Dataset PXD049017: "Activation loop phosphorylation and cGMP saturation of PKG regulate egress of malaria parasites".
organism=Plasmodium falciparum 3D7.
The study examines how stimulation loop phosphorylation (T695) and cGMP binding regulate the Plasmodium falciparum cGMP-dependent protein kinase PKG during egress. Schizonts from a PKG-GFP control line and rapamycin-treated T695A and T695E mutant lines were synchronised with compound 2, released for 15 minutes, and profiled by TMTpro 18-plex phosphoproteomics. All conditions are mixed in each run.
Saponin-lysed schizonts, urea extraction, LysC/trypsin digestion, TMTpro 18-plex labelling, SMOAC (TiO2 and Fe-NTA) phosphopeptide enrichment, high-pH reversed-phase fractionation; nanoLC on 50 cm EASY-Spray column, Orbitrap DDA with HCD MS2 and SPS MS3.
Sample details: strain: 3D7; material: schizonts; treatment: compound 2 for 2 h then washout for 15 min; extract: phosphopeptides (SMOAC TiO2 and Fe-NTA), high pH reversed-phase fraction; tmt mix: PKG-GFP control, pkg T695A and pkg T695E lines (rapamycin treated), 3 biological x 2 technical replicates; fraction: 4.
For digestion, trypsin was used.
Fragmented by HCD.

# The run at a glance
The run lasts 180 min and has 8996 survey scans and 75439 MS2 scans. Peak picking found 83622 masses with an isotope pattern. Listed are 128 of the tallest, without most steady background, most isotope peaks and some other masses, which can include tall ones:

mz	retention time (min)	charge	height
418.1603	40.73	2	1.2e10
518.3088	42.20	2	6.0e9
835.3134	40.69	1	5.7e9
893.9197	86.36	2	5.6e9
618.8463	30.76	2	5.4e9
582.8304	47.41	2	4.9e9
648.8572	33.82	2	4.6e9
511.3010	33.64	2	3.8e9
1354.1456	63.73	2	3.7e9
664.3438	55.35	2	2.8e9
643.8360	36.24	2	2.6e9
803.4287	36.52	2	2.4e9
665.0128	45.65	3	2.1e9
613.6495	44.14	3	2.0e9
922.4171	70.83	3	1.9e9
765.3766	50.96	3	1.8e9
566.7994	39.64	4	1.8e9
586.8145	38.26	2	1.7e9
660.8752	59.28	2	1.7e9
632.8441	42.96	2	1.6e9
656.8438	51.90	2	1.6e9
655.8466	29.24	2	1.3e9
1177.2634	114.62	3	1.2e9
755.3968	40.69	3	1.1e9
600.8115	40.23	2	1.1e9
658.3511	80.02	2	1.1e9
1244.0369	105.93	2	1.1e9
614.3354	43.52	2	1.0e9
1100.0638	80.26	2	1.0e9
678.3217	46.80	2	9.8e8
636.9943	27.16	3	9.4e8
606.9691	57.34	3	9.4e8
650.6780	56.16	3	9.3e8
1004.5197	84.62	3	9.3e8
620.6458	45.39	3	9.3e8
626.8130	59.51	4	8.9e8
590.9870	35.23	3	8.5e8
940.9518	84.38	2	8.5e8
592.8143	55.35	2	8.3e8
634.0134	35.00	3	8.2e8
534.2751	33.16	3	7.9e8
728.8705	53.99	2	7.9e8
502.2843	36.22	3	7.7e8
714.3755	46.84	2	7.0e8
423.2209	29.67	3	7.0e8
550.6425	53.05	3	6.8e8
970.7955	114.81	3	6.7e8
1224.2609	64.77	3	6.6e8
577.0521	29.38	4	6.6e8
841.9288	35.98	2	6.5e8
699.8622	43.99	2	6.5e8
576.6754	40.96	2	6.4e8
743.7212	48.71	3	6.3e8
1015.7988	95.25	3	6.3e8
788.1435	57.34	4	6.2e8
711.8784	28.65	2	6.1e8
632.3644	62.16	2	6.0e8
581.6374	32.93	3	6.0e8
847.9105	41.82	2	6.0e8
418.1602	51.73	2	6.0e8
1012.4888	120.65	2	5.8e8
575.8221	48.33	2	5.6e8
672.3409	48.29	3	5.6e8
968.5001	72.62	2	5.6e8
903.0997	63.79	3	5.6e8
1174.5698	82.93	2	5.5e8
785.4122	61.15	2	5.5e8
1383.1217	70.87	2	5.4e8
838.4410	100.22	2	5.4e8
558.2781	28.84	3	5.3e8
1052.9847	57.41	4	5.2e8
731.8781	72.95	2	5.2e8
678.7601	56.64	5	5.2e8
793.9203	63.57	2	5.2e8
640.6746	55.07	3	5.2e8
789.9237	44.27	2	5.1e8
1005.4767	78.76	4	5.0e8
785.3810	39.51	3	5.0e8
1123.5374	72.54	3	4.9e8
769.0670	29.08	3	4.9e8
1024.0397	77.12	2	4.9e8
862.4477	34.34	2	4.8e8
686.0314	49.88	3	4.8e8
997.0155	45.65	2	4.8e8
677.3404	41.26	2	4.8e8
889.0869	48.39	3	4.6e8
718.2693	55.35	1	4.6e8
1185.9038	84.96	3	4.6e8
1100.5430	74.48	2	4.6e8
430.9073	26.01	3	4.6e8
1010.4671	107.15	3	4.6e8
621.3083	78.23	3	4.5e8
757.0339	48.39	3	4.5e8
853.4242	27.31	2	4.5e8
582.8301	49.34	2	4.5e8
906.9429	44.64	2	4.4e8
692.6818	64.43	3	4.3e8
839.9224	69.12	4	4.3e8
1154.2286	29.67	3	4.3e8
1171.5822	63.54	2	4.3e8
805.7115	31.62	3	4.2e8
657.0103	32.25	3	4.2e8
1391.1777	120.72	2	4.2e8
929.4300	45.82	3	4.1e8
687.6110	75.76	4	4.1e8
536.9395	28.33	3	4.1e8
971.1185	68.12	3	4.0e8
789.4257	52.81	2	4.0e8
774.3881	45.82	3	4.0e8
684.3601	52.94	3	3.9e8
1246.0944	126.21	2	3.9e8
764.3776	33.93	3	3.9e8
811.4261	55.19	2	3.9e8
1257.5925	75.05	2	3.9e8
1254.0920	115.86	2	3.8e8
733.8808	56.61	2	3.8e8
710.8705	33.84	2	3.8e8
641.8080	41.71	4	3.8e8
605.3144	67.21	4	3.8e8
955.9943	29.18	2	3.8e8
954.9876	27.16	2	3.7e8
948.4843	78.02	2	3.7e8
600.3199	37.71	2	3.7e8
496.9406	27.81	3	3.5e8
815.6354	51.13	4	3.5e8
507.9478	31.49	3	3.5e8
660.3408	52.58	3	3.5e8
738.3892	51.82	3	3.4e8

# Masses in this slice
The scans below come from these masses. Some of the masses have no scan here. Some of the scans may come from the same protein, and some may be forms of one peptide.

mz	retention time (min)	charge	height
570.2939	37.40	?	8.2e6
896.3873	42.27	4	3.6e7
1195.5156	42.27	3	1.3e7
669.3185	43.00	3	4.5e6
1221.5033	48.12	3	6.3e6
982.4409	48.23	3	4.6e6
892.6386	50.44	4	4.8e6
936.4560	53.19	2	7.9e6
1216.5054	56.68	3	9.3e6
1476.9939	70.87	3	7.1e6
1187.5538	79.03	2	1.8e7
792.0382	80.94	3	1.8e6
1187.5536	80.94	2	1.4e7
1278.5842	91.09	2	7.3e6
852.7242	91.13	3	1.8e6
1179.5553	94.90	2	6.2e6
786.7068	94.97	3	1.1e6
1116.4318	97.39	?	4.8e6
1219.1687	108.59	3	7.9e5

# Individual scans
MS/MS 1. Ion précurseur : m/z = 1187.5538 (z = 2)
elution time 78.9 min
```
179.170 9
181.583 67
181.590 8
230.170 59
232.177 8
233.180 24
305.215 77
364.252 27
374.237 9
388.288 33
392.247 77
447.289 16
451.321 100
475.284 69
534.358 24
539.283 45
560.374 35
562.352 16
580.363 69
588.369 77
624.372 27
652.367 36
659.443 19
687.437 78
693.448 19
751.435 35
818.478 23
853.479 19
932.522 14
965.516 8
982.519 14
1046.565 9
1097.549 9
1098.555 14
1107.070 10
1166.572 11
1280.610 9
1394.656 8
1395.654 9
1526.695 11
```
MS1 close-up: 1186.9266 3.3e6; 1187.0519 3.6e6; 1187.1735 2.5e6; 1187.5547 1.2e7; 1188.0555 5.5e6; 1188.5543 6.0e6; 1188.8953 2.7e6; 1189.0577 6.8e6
Peak annotations: 305.22 = whole tag, 364.25 = a1, 392.25 = b1, 451.32 = y1, 475.28 = b2-CH4SO, 539.28 = b2, 562.35 = y2-H2O, 580.36 = y2, 588.37 = b3-CH4SO, 624.37 = a3, 652.37 = b3, 687.44 = b4-CH4SO, 693.45 = y3, 751.44 = b4, 818.48 = b5-CH4SO, 853.48 = y4, 932.52 = b6-CH4SO, 982.52 = y5, 1046.57 = b7-CH4SO, 1097.55 = y6, 1166.57 = y7-H3PO4, 1280.61 = y8-H3PO4, 1394.66 = y9-H3PO4, 1395.65 = y9-H3PO4 isotope
Call: [TMTpro]-SM[Oxidation]IVMNNS[Phospho]DEC[Carbamidomethyl]IEK[TMTpro] - almost certain, 99%
Source protein: Protein DOP1 homolog PFC0245c (PFC0245c, O97239)

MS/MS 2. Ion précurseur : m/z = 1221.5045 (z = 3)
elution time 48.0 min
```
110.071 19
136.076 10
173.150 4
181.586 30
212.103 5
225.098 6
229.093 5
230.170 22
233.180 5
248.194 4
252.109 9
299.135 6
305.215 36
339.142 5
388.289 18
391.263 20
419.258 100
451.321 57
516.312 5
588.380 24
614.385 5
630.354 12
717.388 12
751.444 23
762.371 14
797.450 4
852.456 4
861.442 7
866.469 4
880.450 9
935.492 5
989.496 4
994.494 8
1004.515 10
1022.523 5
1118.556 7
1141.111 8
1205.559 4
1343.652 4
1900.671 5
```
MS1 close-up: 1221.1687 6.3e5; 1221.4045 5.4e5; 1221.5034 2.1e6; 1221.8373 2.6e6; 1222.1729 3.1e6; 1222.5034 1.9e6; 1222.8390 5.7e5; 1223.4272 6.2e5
Peak annotations: 110.07 = immonium H, 136.08 = immonium Y, 212.10 = int(PN), 225.10 = int(SH), 229.09 = int(NN), 252.11 = int(HN), 299.14 = int(PNS), 305.22 = whole tag, 339.14 = int(SHN), 391.26 = a1, 419.26 = b1, 451.32 = y1, 516.31 = b2, 588.38 = y2, 630.35 = b3, 717.39 = b4, 751.44 = y3, 762.37 = y10-H3PO4++, 852.46 = a5, 866.47 = y4, 880.45 = b5, 935.49 = y5-H3PO4, 994.49 = b6, 1022.52 = y6-H3PO4, 1205.56 = b8-NH3
Call: [TMTpro]-NPNSYNNNNNM[Oxidation]NS[Phospho]YYSHNSS[Phospho]DYHK[TMTpro] - about even, 45%; [TMTpro]-NPNSYNNNNNM[Oxidation]NSYYS[Phospho]HNSS[Phospho]DYHK[TMTpro] - less likely, 15%; [TMTpro]-NPNSYNNNNNM[Oxidation]NSY[Phospho]YSHNSS[Phospho]DYHK[TMTpro] - less likely, 10%; [TMTpro]-NPNSYNNNNNM[Oxidation]NS[Phospho]YYSHNS[Phospho]SDYHK[TMTpro] - less likely, 5%
Source protein: Protein DOP1 homolog PFC0245c (PFC0245c, O97239), if the peptide is right

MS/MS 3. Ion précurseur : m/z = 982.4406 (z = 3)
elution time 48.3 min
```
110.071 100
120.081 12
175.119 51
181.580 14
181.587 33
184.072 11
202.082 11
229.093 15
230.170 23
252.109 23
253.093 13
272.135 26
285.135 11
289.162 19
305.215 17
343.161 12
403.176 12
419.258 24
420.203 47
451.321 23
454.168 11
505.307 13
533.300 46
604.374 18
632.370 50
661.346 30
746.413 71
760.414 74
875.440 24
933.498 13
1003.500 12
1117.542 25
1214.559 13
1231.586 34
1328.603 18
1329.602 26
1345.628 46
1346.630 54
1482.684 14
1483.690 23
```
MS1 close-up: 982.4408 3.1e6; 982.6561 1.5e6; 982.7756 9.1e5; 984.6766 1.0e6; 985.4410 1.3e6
Peak annotations: 110.07 = immonium H, 120.08 = immonium F, 175.12 = y1, 184.07 = int(SN-H2O), 202.08 = int(SN), 229.09 = int(NN), 252.11 = int(HN), 272.14 = y2-NH3, 285.14 = int(FH), 289.16 = y2, 305.22 = whole tag, 343.16 = int(QDV), 403.18 = y3-NH3, 419.26 = b1, 420.20 = y3, 505.31 = a2, 533.30 = b2, 604.37 = a3, 632.37 = b3, 661.35 = y5, 746.41 = b4, 760.41 = y6, 875.44 = y7, 1003.50 = y8, 1117.54 = y9, 1214.56 = y10-NH3, 1231.59 = y10, 1345.63 = y11, 1346.63 = y11 isotope, 1482.68 = y12, 1483.69 = y12 isotope
Call: [TMTpro]-NNVNS[Phospho]SNSNFHNNNQDVQIMNR selected as M+1 - less likely, 35%; [TMTpro]-NNVNSS[Phospho]NSNFHNNNQDVQIMNR selected as M+1 - less likely, 35%; [TMTpro]-NNVNSSNS[Phospho]NFHNNNQDVQIMNR selected as M+1 - less likely, 10%; [TMTpro]-NNVNSS[Phospho]N[Deamidated]SNFHNNNQDVQIMNR - less likely, 10%
Source protein: Protein DOP1 homolog PFC0245c (PFC0245c, O97239)

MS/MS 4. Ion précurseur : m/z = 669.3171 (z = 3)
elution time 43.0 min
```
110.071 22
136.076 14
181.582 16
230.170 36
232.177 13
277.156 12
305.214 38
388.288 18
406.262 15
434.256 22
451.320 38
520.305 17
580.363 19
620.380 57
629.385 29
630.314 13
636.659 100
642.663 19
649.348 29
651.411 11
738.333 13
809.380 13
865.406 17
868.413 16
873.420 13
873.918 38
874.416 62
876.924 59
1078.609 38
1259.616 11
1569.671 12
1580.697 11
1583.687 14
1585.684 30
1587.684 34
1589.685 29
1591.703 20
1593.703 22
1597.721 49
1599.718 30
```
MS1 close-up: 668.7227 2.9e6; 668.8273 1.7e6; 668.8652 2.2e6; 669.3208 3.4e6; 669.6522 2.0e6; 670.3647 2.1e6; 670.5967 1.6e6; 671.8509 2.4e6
Peak annotations: 136.08 = immonium Y, 305.21 = whole tag, 406.26 = b1, 434.26 = y4++, 451.32 = y1, 520.31 = b2, 580.36 = y2, 630.31 = y7-H3PO4++, 636.66 = precursor-H3PO4+++, 649.35 = b3, 809.38 = b4, 1259.62 = y7-H3PO4
Call: [TMTpro]-TNEC[Carbamidomethyl]YS[Phospho]MREK[TMTpro] - almost certain, 98%
Source protein: Protein DOP1 homolog PFC0245c (PFC0245c, O97239)

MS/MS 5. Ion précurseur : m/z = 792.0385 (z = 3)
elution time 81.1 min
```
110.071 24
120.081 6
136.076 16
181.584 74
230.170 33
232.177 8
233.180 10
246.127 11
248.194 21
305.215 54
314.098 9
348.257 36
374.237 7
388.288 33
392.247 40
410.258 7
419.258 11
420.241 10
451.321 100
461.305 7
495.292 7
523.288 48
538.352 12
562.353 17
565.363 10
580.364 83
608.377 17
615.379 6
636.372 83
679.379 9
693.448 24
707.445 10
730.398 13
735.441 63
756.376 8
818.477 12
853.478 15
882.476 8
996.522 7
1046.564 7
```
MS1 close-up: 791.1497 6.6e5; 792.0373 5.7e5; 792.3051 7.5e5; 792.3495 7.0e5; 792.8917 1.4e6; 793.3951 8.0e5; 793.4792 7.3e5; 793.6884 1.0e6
Same neutral mass as scan 1, at another charge, but 2 min later. A modification may sit on another residue here, which would move the fragments between the two sites. Shared peaks include scan 1's b1, y1, y2, y3 and y4.
Peak annotations: 305.22 = whole tag, 392.25 = b1, 451.32 = y1, 495.29 = a2, 523.29 = b2, 562.35 = y2-H2O, 580.36 = y2, 608.38 = a3, 636.37 = b3, 693.45 = y3, 707.45 = a4, 735.44 = b4, 818.48 = b5-CH4SO, 853.48 = y4, 882.48 = b5, 996.52 = b6, 1046.56 = b7-CH4SO
Call: [TMTpro]-SMIVM[Oxidation]NNS[Phospho]DEC[Carbamidomethyl]IEK[TMTpro] - almost certain, 99%
Source protein: Protein DOP1 homolog PFC0245c (PFC0245c, O97239)

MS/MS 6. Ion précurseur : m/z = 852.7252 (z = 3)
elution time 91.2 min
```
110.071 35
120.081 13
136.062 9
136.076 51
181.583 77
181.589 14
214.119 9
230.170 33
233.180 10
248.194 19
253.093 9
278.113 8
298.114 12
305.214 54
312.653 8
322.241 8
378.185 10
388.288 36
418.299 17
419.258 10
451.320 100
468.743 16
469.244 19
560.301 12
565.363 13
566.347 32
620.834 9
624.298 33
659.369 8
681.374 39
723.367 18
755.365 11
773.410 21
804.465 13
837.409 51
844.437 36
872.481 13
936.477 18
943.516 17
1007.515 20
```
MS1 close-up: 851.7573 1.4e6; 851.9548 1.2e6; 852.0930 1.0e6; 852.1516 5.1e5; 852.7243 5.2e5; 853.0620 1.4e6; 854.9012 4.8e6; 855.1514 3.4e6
Peak annotations: 120.08 = immonium F, 136.08 = immonium Y, 214.12 = int(VN), 278.11 = int(YN), 305.21 = whole tag, 451.32 = y1, 560.30 = b3-CH4SO, 566.35 = y2, 624.30 = b3, 659.37 = b4-CH4SO, 681.37 = y3, 723.37 = b4, 773.41 = b5-CH4SO, 837.41 = b5, 844.44 = y4, 872.48 = b6-CH4SO, 936.48 = b6, 943.52 = b7-CH4SO, 1007.52 = b7
Call: [TMTpro]-M[Oxidation]GDVNVAYNS[Phospho]NFYDDK[TMTpro] - more likely than not, 80%; [TMTpro]-M[Oxidation]GDVNVAY[Phospho]NSNFYDDK[TMTpro] - less likely, 20%
Source protein: Protein DOP1 homolog PFC0245c (PFC0245c, O97239)

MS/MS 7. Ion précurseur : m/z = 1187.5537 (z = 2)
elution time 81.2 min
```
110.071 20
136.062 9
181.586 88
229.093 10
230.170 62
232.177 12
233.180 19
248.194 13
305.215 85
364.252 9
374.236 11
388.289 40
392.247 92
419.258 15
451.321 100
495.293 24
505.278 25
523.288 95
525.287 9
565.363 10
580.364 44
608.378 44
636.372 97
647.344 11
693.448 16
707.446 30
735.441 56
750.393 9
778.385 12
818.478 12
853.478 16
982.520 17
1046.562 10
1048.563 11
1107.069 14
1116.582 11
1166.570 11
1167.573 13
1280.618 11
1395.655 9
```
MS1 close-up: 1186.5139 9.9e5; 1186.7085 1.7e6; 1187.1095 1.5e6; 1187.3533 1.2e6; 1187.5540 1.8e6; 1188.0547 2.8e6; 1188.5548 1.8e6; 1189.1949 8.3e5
The same precursor as scan 1, but 2 min later. A modification may sit on another residue here, which would move the fragments between the two sites. The peaks in common include scan 1's b1, y1, y2, y3, y4 and y5.
Peak annotations: 229.09 = int(NN), 305.22 = whole tag, 364.25 = a1, 392.25 = b1, 451.32 = y1, 495.29 = a2, 505.28 = b2-H2O, 523.29 = b2, 580.36 = y2, 608.38 = a3, 636.37 = b3, 693.45 = y3, 707.45 = a4, 735.44 = b4, 818.48 = b5-CH4SO, 853.48 = y4, 982.52 = y5, 1046.56 = b7-CH4SO, 1166.57 = y7-H3PO4, 1167.57 = y7-H3PO4 isotope, 1280.62 = y8-H3PO4
Call: [TMTpro]-SMIVM[Oxidation]NNS[Phospho]DEC[Carbamidomethyl]IEK[TMTpro] - almost certain, 99%
Source protein: Protein DOP1 homolog PFC0245c (PFC0245c, O97239)

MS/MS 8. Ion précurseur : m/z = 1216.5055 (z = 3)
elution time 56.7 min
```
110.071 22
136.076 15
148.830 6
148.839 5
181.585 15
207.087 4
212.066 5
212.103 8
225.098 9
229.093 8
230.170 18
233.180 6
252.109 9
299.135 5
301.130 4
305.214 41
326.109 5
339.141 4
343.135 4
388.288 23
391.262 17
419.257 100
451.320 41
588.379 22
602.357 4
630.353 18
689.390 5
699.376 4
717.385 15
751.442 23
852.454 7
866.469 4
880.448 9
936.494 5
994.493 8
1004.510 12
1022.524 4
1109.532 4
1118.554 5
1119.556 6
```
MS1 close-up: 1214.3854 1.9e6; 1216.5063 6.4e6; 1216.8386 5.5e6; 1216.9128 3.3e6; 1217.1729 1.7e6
Peak annotations: 110.07 = immonium H, 136.08 = immonium Y, 212.10 = int(PN), 229.09 = int(NN), 252.11 = int(HN), 299.14 = int(PNS), 301.13 = int(YH), 305.21 = whole tag, 339.14 = int(HNS), 343.14 = int(NNN), 391.26 = a1, 419.26 = b1, 451.32 = y1, 588.38 = y2, 602.36 = a3, 630.35 = b3, 689.39 = a4, 699.38 = b4-H2O, 717.39 = b4, 751.44 = y3, 852.45 = a5, 866.47 = y4, 880.45 = b5, 994.49 = b6, 1022.52 = y6-H3PO4
Call: [TMTpro]-NPNSYNNNNNMNSYYS[Phospho]HNSS[Phospho]DYHK[TMTpro] selected as M+1 - less likely, 15%; [TMTpro]-NPNSYNNNNNMNS[Phospho]YYSHNSS[Phospho]DYHK[TMTpro] selected as M+1 - less likely, 15%; [TMTpro]-NPNSYNNNNNMNSYYS[Phospho]HNS[Phospho]SDYHK[TMTpro] selected as M+1 - less likely, 10%; [TMTpro]-NPNSYNNNNNMNS[Phospho]YYSHNS[Phospho]SDYHK[TMTpro] selected as M+1 - less likely, 10%
Source protein: Protein DOP1 homolog PFC0245c (PFC0245c, O97239), if the peptide is right

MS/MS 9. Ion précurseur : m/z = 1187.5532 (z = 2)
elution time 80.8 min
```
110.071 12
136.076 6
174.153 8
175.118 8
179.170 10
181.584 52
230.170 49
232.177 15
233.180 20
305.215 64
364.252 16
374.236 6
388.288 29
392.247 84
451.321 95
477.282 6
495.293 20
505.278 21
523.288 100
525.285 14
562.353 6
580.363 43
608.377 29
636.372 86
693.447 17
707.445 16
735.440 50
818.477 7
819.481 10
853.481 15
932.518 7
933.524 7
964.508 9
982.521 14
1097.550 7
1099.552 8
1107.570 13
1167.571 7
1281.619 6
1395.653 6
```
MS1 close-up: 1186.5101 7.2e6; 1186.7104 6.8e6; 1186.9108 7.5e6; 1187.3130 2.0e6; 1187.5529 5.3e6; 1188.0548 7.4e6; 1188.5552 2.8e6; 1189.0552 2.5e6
The same precursor as scan 7 and at about the same time. Shared peaks include that scan's b2, b3, b4, y1, y2, y3, y4 and y5.
Peak annotations: 305.22 = whole tag, 364.25 = a1, 392.25 = b1, 451.32 = y1, 495.29 = a2, 505.28 = b2-H2O, 523.29 = b2, 562.35 = y2-H2O, 580.36 = y2, 608.38 = a3, 636.37 = b3, 693.45 = y3, 707.45 = a4, 735.44 = b4, 818.48 = b5-CH4SO, 853.48 = y4, 932.52 = b6-CH4SO, 933.52 = b6-CH4SO isotope, 964.51 = y5-H2O, 982.52 = y5, 1097.55 = y6
Call: [TMTpro]-SMIVM[Oxidation]NNS[Phospho]DEC[Carbamidomethyl]IEK[TMTpro] - almost certain, 99%
Source protein: Protein DOP1 homolog PFC0245c (PFC0245c, O97239)

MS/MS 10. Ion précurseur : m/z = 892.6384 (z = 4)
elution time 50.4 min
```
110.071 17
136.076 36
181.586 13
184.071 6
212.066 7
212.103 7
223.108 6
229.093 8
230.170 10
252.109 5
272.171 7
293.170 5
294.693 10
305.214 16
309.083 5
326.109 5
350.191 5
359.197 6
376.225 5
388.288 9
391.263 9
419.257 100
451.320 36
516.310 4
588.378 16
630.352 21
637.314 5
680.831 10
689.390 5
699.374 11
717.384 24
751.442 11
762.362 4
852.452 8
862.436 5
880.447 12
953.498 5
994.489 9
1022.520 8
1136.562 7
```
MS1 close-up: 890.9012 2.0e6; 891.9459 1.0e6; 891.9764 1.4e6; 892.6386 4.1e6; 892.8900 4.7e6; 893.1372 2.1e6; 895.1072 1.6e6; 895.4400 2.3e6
Peak annotations: 110.07 = immonium H, 136.08 = immonium Y, 212.10 = int(PN), 229.09 = int(NN), 252.11 = int(HN), 294.69 = y2++, 305.21 = whole tag, 376.23 = y3++, 391.26 = a1, 419.26 = b1, 451.32 = y1, 516.31 = b2, 588.38 = y2, 630.35 = b3, 637.31 = y8-H3PO4++, 680.83 = y9-H3PO4++, 689.39 = a4, 699.37 = b4-H2O, 717.38 = b4, 751.44 = y3, 762.36 = y10-H3PO4++, 852.45 = a5, 862.44 = b5-H2O, 880.45 = b5, 953.50 = y5, 994.49 = b6, 1022.52 = y6-H3PO4, 1136.56 = y7-H3PO4
Call: [TMTpro]-NPNSYNNNNNMNSYYSHNS[Phospho]SDYHK[TMTpro] selected as M+1 - more likely than not, 75%; [TMTpro]-NPNSYNNNNNMNSYYSHNSS[Phospho]DYHK[TMTpro] selected as M+1 - less likely, 5%
Source protein: Protein DOP1 homolog PFC0245c (PFC0245c, O97239), if the peptide is right

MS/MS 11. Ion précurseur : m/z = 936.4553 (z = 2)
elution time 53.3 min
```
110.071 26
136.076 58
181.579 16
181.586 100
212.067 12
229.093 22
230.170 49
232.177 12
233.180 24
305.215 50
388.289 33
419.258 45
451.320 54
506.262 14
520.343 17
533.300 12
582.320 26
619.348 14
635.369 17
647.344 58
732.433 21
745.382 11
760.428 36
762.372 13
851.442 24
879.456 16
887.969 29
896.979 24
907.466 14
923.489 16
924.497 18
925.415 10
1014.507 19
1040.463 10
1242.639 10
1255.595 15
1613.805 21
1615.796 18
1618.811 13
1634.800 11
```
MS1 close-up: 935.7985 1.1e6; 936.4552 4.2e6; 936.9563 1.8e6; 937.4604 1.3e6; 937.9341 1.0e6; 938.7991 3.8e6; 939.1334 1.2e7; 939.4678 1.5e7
Peak annotations: 136.08 = immonium Y, 305.22 = whole tag, 419.26 = b1, 451.32 = y1, 520.34 = y2-H3PO4, 533.30 = b2, 619.35 = a3, 635.37 = y3-H3PO4, 647.34 = b3, 732.43 = a4, 760.43 = b4, 851.44 = y5-H3PO4, 923.49 = b5, 924.50 = b5 isotope, 1014.51 = y6-H3PO4
Call: [TMTpro]-NNNIYSEDS[Phospho]K[TMTpro] - highly likely, 90%
Source protein: Protein DOP1 homolog PFC0245c (PFC0245c, O97239)

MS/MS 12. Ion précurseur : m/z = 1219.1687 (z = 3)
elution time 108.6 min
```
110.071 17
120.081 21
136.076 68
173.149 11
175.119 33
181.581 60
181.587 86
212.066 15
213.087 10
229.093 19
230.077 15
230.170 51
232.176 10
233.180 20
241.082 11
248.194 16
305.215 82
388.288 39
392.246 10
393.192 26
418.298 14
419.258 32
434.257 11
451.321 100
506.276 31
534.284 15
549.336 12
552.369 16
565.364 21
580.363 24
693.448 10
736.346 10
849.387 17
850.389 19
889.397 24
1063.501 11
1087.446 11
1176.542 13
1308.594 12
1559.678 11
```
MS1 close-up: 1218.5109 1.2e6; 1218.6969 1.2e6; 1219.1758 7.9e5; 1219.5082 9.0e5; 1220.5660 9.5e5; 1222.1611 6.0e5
Peak annotations: 120.08 = immonium F, 136.08 = immonium Y, 175.12 = y1, 305.22 = whole tag, 393.19 = y3, 419.26 = b1, 506.28 = y4, 534.28 = b2, 736.35 = b4, 849.39 = y7, 889.40 = b6-H2O, 1063.50 = b8, 1176.54 = y10
Call: [TMTpro]-NDSDGNVGNFDNNSTYS[Phospho]YMNNVNNDISMR - less likely, 20%; [TMTpro]-NDS[Phospho]DGNVGNFDNNSTYSYMNNVNNDISMR - less likely, 15%; [TMTpro]-NDSDGNVGNFDNNS[Phospho]TYSYMNNVNNDISMR - less likely, 15%; [TMTpro]-NDSDGNVGNFDNNSTY[Phospho]SYMNNVNNDISMR - less likely, 15%
Source protein: Protein DOP1 homolog PFC0245c (PFC0245c, O97239), if the peptide is right

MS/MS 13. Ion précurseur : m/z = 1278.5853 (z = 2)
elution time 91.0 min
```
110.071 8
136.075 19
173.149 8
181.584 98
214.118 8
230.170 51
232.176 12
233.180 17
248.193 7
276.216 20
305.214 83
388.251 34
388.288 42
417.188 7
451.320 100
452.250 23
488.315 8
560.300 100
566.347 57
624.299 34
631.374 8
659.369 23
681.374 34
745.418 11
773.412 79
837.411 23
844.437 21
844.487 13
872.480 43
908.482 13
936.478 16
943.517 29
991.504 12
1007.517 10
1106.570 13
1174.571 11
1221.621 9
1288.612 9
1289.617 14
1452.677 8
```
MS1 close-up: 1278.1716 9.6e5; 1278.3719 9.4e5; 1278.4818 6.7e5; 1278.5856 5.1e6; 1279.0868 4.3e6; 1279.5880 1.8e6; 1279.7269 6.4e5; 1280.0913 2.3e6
Peak annotations: 136.08 = immonium Y, 305.21 = whole tag, 451.32 = y1, 452.25 = b1, 560.30 = b3-CH4SO, 566.35 = y2, 624.30 = b3, 659.37 = b4-CH4SO, 681.37 = y3, 773.41 = b5-CH4SO, 837.41 = b5, 844.44 = y4, 872.48 = b6-CH4SO, 908.48 = a6, 936.48 = b6, 943.52 = b7-CH4SO, 991.50 = y5, 1007.52 = b7, 1174.57 = y7-H3PO4, 1288.61 = y8-H3PO4
Call: [TMTpro]-M[Oxidation]GDVNVAYNS[Phospho]NFYDDK[TMTpro] - highly likely, 95%
Source protein: Protein DOP1 homolog PFC0245c (PFC0245c, O97239)

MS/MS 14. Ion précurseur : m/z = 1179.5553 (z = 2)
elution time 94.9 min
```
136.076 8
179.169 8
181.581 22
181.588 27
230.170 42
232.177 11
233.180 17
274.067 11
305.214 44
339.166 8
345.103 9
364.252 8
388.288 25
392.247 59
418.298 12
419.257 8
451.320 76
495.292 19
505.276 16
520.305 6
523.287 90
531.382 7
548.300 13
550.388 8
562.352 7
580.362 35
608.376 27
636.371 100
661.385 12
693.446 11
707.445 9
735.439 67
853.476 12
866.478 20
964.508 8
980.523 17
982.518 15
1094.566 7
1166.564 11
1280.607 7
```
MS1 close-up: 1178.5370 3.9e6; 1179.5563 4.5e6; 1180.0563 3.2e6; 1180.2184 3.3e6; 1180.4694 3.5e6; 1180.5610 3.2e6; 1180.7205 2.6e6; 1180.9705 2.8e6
Relative to scan 9, this peptide measures about 16.00 Da lighter. The peaks in common include that scan's b2, b3, b4, y1, y2, y3, y4 and y5.
Peak annotations: 305.21 = whole tag, 364.25 = a1, 392.25 = b1, 451.32 = y1, 495.29 = a2, 505.28 = b2-H2O, 523.29 = b2, 562.35 = y2-H2O, 580.36 = y2, 608.38 = a3, 636.37 = b3, 693.45 = y3, 707.45 = a4, 735.44 = b4, 853.48 = y4, 866.48 = b5, 964.51 = y5-H2O, 980.52 = b6, 982.52 = y5, 1094.57 = b7, 1166.56 = y7-H3PO4, 1280.61 = y8-H3PO4
Call: [TMTpro]-SMIVMNNS[Phospho]DEC[Carbamidomethyl]IEK[TMTpro] - almost certain, 99%
Source protein: Protein DOP1 homolog PFC0245c (PFC0245c, O97239)

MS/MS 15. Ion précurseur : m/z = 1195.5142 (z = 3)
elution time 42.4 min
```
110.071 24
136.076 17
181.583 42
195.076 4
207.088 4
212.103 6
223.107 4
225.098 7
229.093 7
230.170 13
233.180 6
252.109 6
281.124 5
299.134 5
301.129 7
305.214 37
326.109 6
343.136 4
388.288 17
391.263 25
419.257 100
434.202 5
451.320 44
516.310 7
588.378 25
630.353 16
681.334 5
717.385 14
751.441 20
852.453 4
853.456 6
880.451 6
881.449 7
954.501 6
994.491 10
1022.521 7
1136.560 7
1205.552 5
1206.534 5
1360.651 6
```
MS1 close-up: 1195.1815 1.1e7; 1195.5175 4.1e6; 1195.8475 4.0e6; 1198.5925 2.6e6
Peak annotations: 110.07 = immonium H, 136.08 = immonium Y, 207.09 = int(SH-H2O), 212.10 = int(PN), 225.10 = int(SH), 229.09 = int(NN), 252.11 = int(HN), 281.12 = int(PNS-H2O), 299.13 = int(PNS), 301.13 = int(YH), 305.21 = whole tag, 343.14 = int(NNN), 391.26 = a1, 419.26 = b1, 451.32 = y1, 516.31 = b2, 588.38 = y2, 630.35 = b3, 717.39 = b4, 751.44 = y3, 852.45 = a5, 853.46 = a5 isotope, 880.45 = b5, 881.45 = b5 isotope, 994.49 = b6, 1022.52 = y6-H3PO4, 1136.56 = y7-H3PO4, 1205.55 = b8-NH3, 1360.65 = y9-H3PO4
Call: [TMTpro]-NPNSYNNNNNM[Oxidation]NSYYSHNSS[Phospho]DYHK[TMTpro] selected as M+2 - about even, 55%; [TMTpro]-NPNSYNNNNNM[Oxidation]NSYYSHNS[Phospho]SDYHK[TMTpro] selected as M+2 - about even, 40%
Source protein: Protein DOP1 homolog PFC0245c (PFC0245c, O97239)

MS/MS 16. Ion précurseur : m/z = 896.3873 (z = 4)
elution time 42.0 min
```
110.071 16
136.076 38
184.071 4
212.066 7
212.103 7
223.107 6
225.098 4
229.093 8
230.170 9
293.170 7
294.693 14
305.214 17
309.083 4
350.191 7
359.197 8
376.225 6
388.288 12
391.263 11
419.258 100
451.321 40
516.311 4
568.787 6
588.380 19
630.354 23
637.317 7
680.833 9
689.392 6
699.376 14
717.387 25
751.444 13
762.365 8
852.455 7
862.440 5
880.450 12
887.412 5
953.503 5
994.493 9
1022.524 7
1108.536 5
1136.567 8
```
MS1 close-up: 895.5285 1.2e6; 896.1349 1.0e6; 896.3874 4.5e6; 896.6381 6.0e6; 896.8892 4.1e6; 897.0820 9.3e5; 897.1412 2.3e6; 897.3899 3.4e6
Peak annotations: 110.07 = immonium H, 136.08 = immonium Y, 212.10 = int(PN), 225.10 = int(SH), 229.09 = int(NN), 294.69 = y2++, 305.21 = whole tag, 376.23 = y3++, 391.26 = a1, 419.26 = b1, 451.32 = y1, 516.31 = b2, 568.79 = y7-H3PO4++, 588.38 = y2, 630.35 = b3, 637.32 = y8-H3PO4++, 680.83 = y9-H3PO4++, 689.39 = a4, 699.38 = b4-H2O, 717.39 = b4, 751.44 = y3, 762.37 = y10-H3PO4++, 852.46 = a5, 862.44 = b5-H2O, 880.45 = b5, 887.41 = y12-H3PO4++, 953.50 = y5, 994.49 = b6, 1022.52 = y6-H3PO4, 1108.54 = b7, 1136.57 = y7-H3PO4
Call: [TMTpro]-NPNSYNNNNNM[Oxidation]NSYYSHNS[Phospho]SDYHK[TMTpro] - highly likely, 95%
Source protein: Protein DOP1 homolog PFC0245c (PFC0245c, O97239)

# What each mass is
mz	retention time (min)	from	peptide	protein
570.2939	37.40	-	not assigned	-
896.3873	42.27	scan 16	[TMTpro]-NPNSYNNNNNM[Oxidation]NSYYSHNS[Phospho]SDYHK[TMTpro]	PFC0245c
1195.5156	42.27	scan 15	[TMTpro]-NPNSYNNNNNM[Oxidation]NSYYSHNSS[Phospho]DYHK[TMTpro] selected as M+2 (site uncertain)	PFC0245c
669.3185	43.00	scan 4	[TMTpro]-TNEC[Carbamidomethyl]YS[Phospho]MREK[TMTpro]	PFC0245c
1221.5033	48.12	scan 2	[TMTpro]-NPNSYNNNNNM[Oxidation]NS[Phospho]YYSHNSS[Phospho]DYHK[TMTpro] (only a guess)	PFC0245c, if the peptide is right
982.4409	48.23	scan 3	[TMTpro]-NNVNS[Phospho]SNSNFHNNNQDVQIMNR selected as M+1 (modification uncertain)	PFC0245c
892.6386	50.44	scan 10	[TMTpro]-NPNSYNNNNNMNSYYSHNS[Phospho]SDYHK[TMTpro] selected as M+1 (uncertain)	PFC0245c, if the peptide is right
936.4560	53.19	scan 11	[TMTpro]-NNNIYSEDS[Phospho]K[TMTpro]	PFC0245c
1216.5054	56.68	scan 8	[TMTpro]-NPNSYNNNNNMNSYYS[Phospho]HNSS[Phospho]DYHK[TMTpro] selected as M+1 (only a guess)	PFC0245c, if the peptide is right
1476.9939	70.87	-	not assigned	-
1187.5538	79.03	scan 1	[TMTpro]-SM[Oxidation]IVMNNS[Phospho]DEC[Carbamidomethyl]IEK[TMTpro]	PFC0245c
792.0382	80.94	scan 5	[TMTpro]-SMIVM[Oxidation]NNS[Phospho]DEC[Carbamidomethyl]IEK[TMTpro]	PFC0245c
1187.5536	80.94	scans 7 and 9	[TMTpro]-SMIVM[Oxidation]NNS[Phospho]DEC[Carbamidomethyl]IEK[TMTpro]	PFC0245c
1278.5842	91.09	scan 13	[TMTpro]-M[Oxidation]GDVNVAYNS[Phospho]NFYDDK[TMTpro]	PFC0245c
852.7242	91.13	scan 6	[TMTpro]-M[Oxidation]GDVNVAYNS[Phospho]NFYDDK[TMTpro] (site uncertain)	PFC0245c
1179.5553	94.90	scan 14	[TMTpro]-SMIVMNNS[Phospho]DEC[Carbamidomethyl]IEK[TMTpro]	PFC0245c
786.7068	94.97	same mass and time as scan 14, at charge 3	[TMTpro]-SMIVMNNS[Phospho]DEC[Carbamidomethyl]IEK[TMTpro]	PFC0245c
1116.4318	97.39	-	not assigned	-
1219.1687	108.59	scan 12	[TMTpro]-NDSDGNVGNFDNNSTYS[Phospho]YMNNVNNDISMR (only a guess)	PFC0245c, if the peptide is right

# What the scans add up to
- Scans 1, 3, 4, 5, 6, 7, 9, 11, 13, 14, 15 and 16: 6 peptides of Protein DOP1 homolog PFC0245c (PFC0245c, O97239). These scans cover residues 2268-2291, 2298-2319, 2535-2570 and 2811-2824 of its 3933 residues. Scans 2, 8, 10 and 12 may belong here too.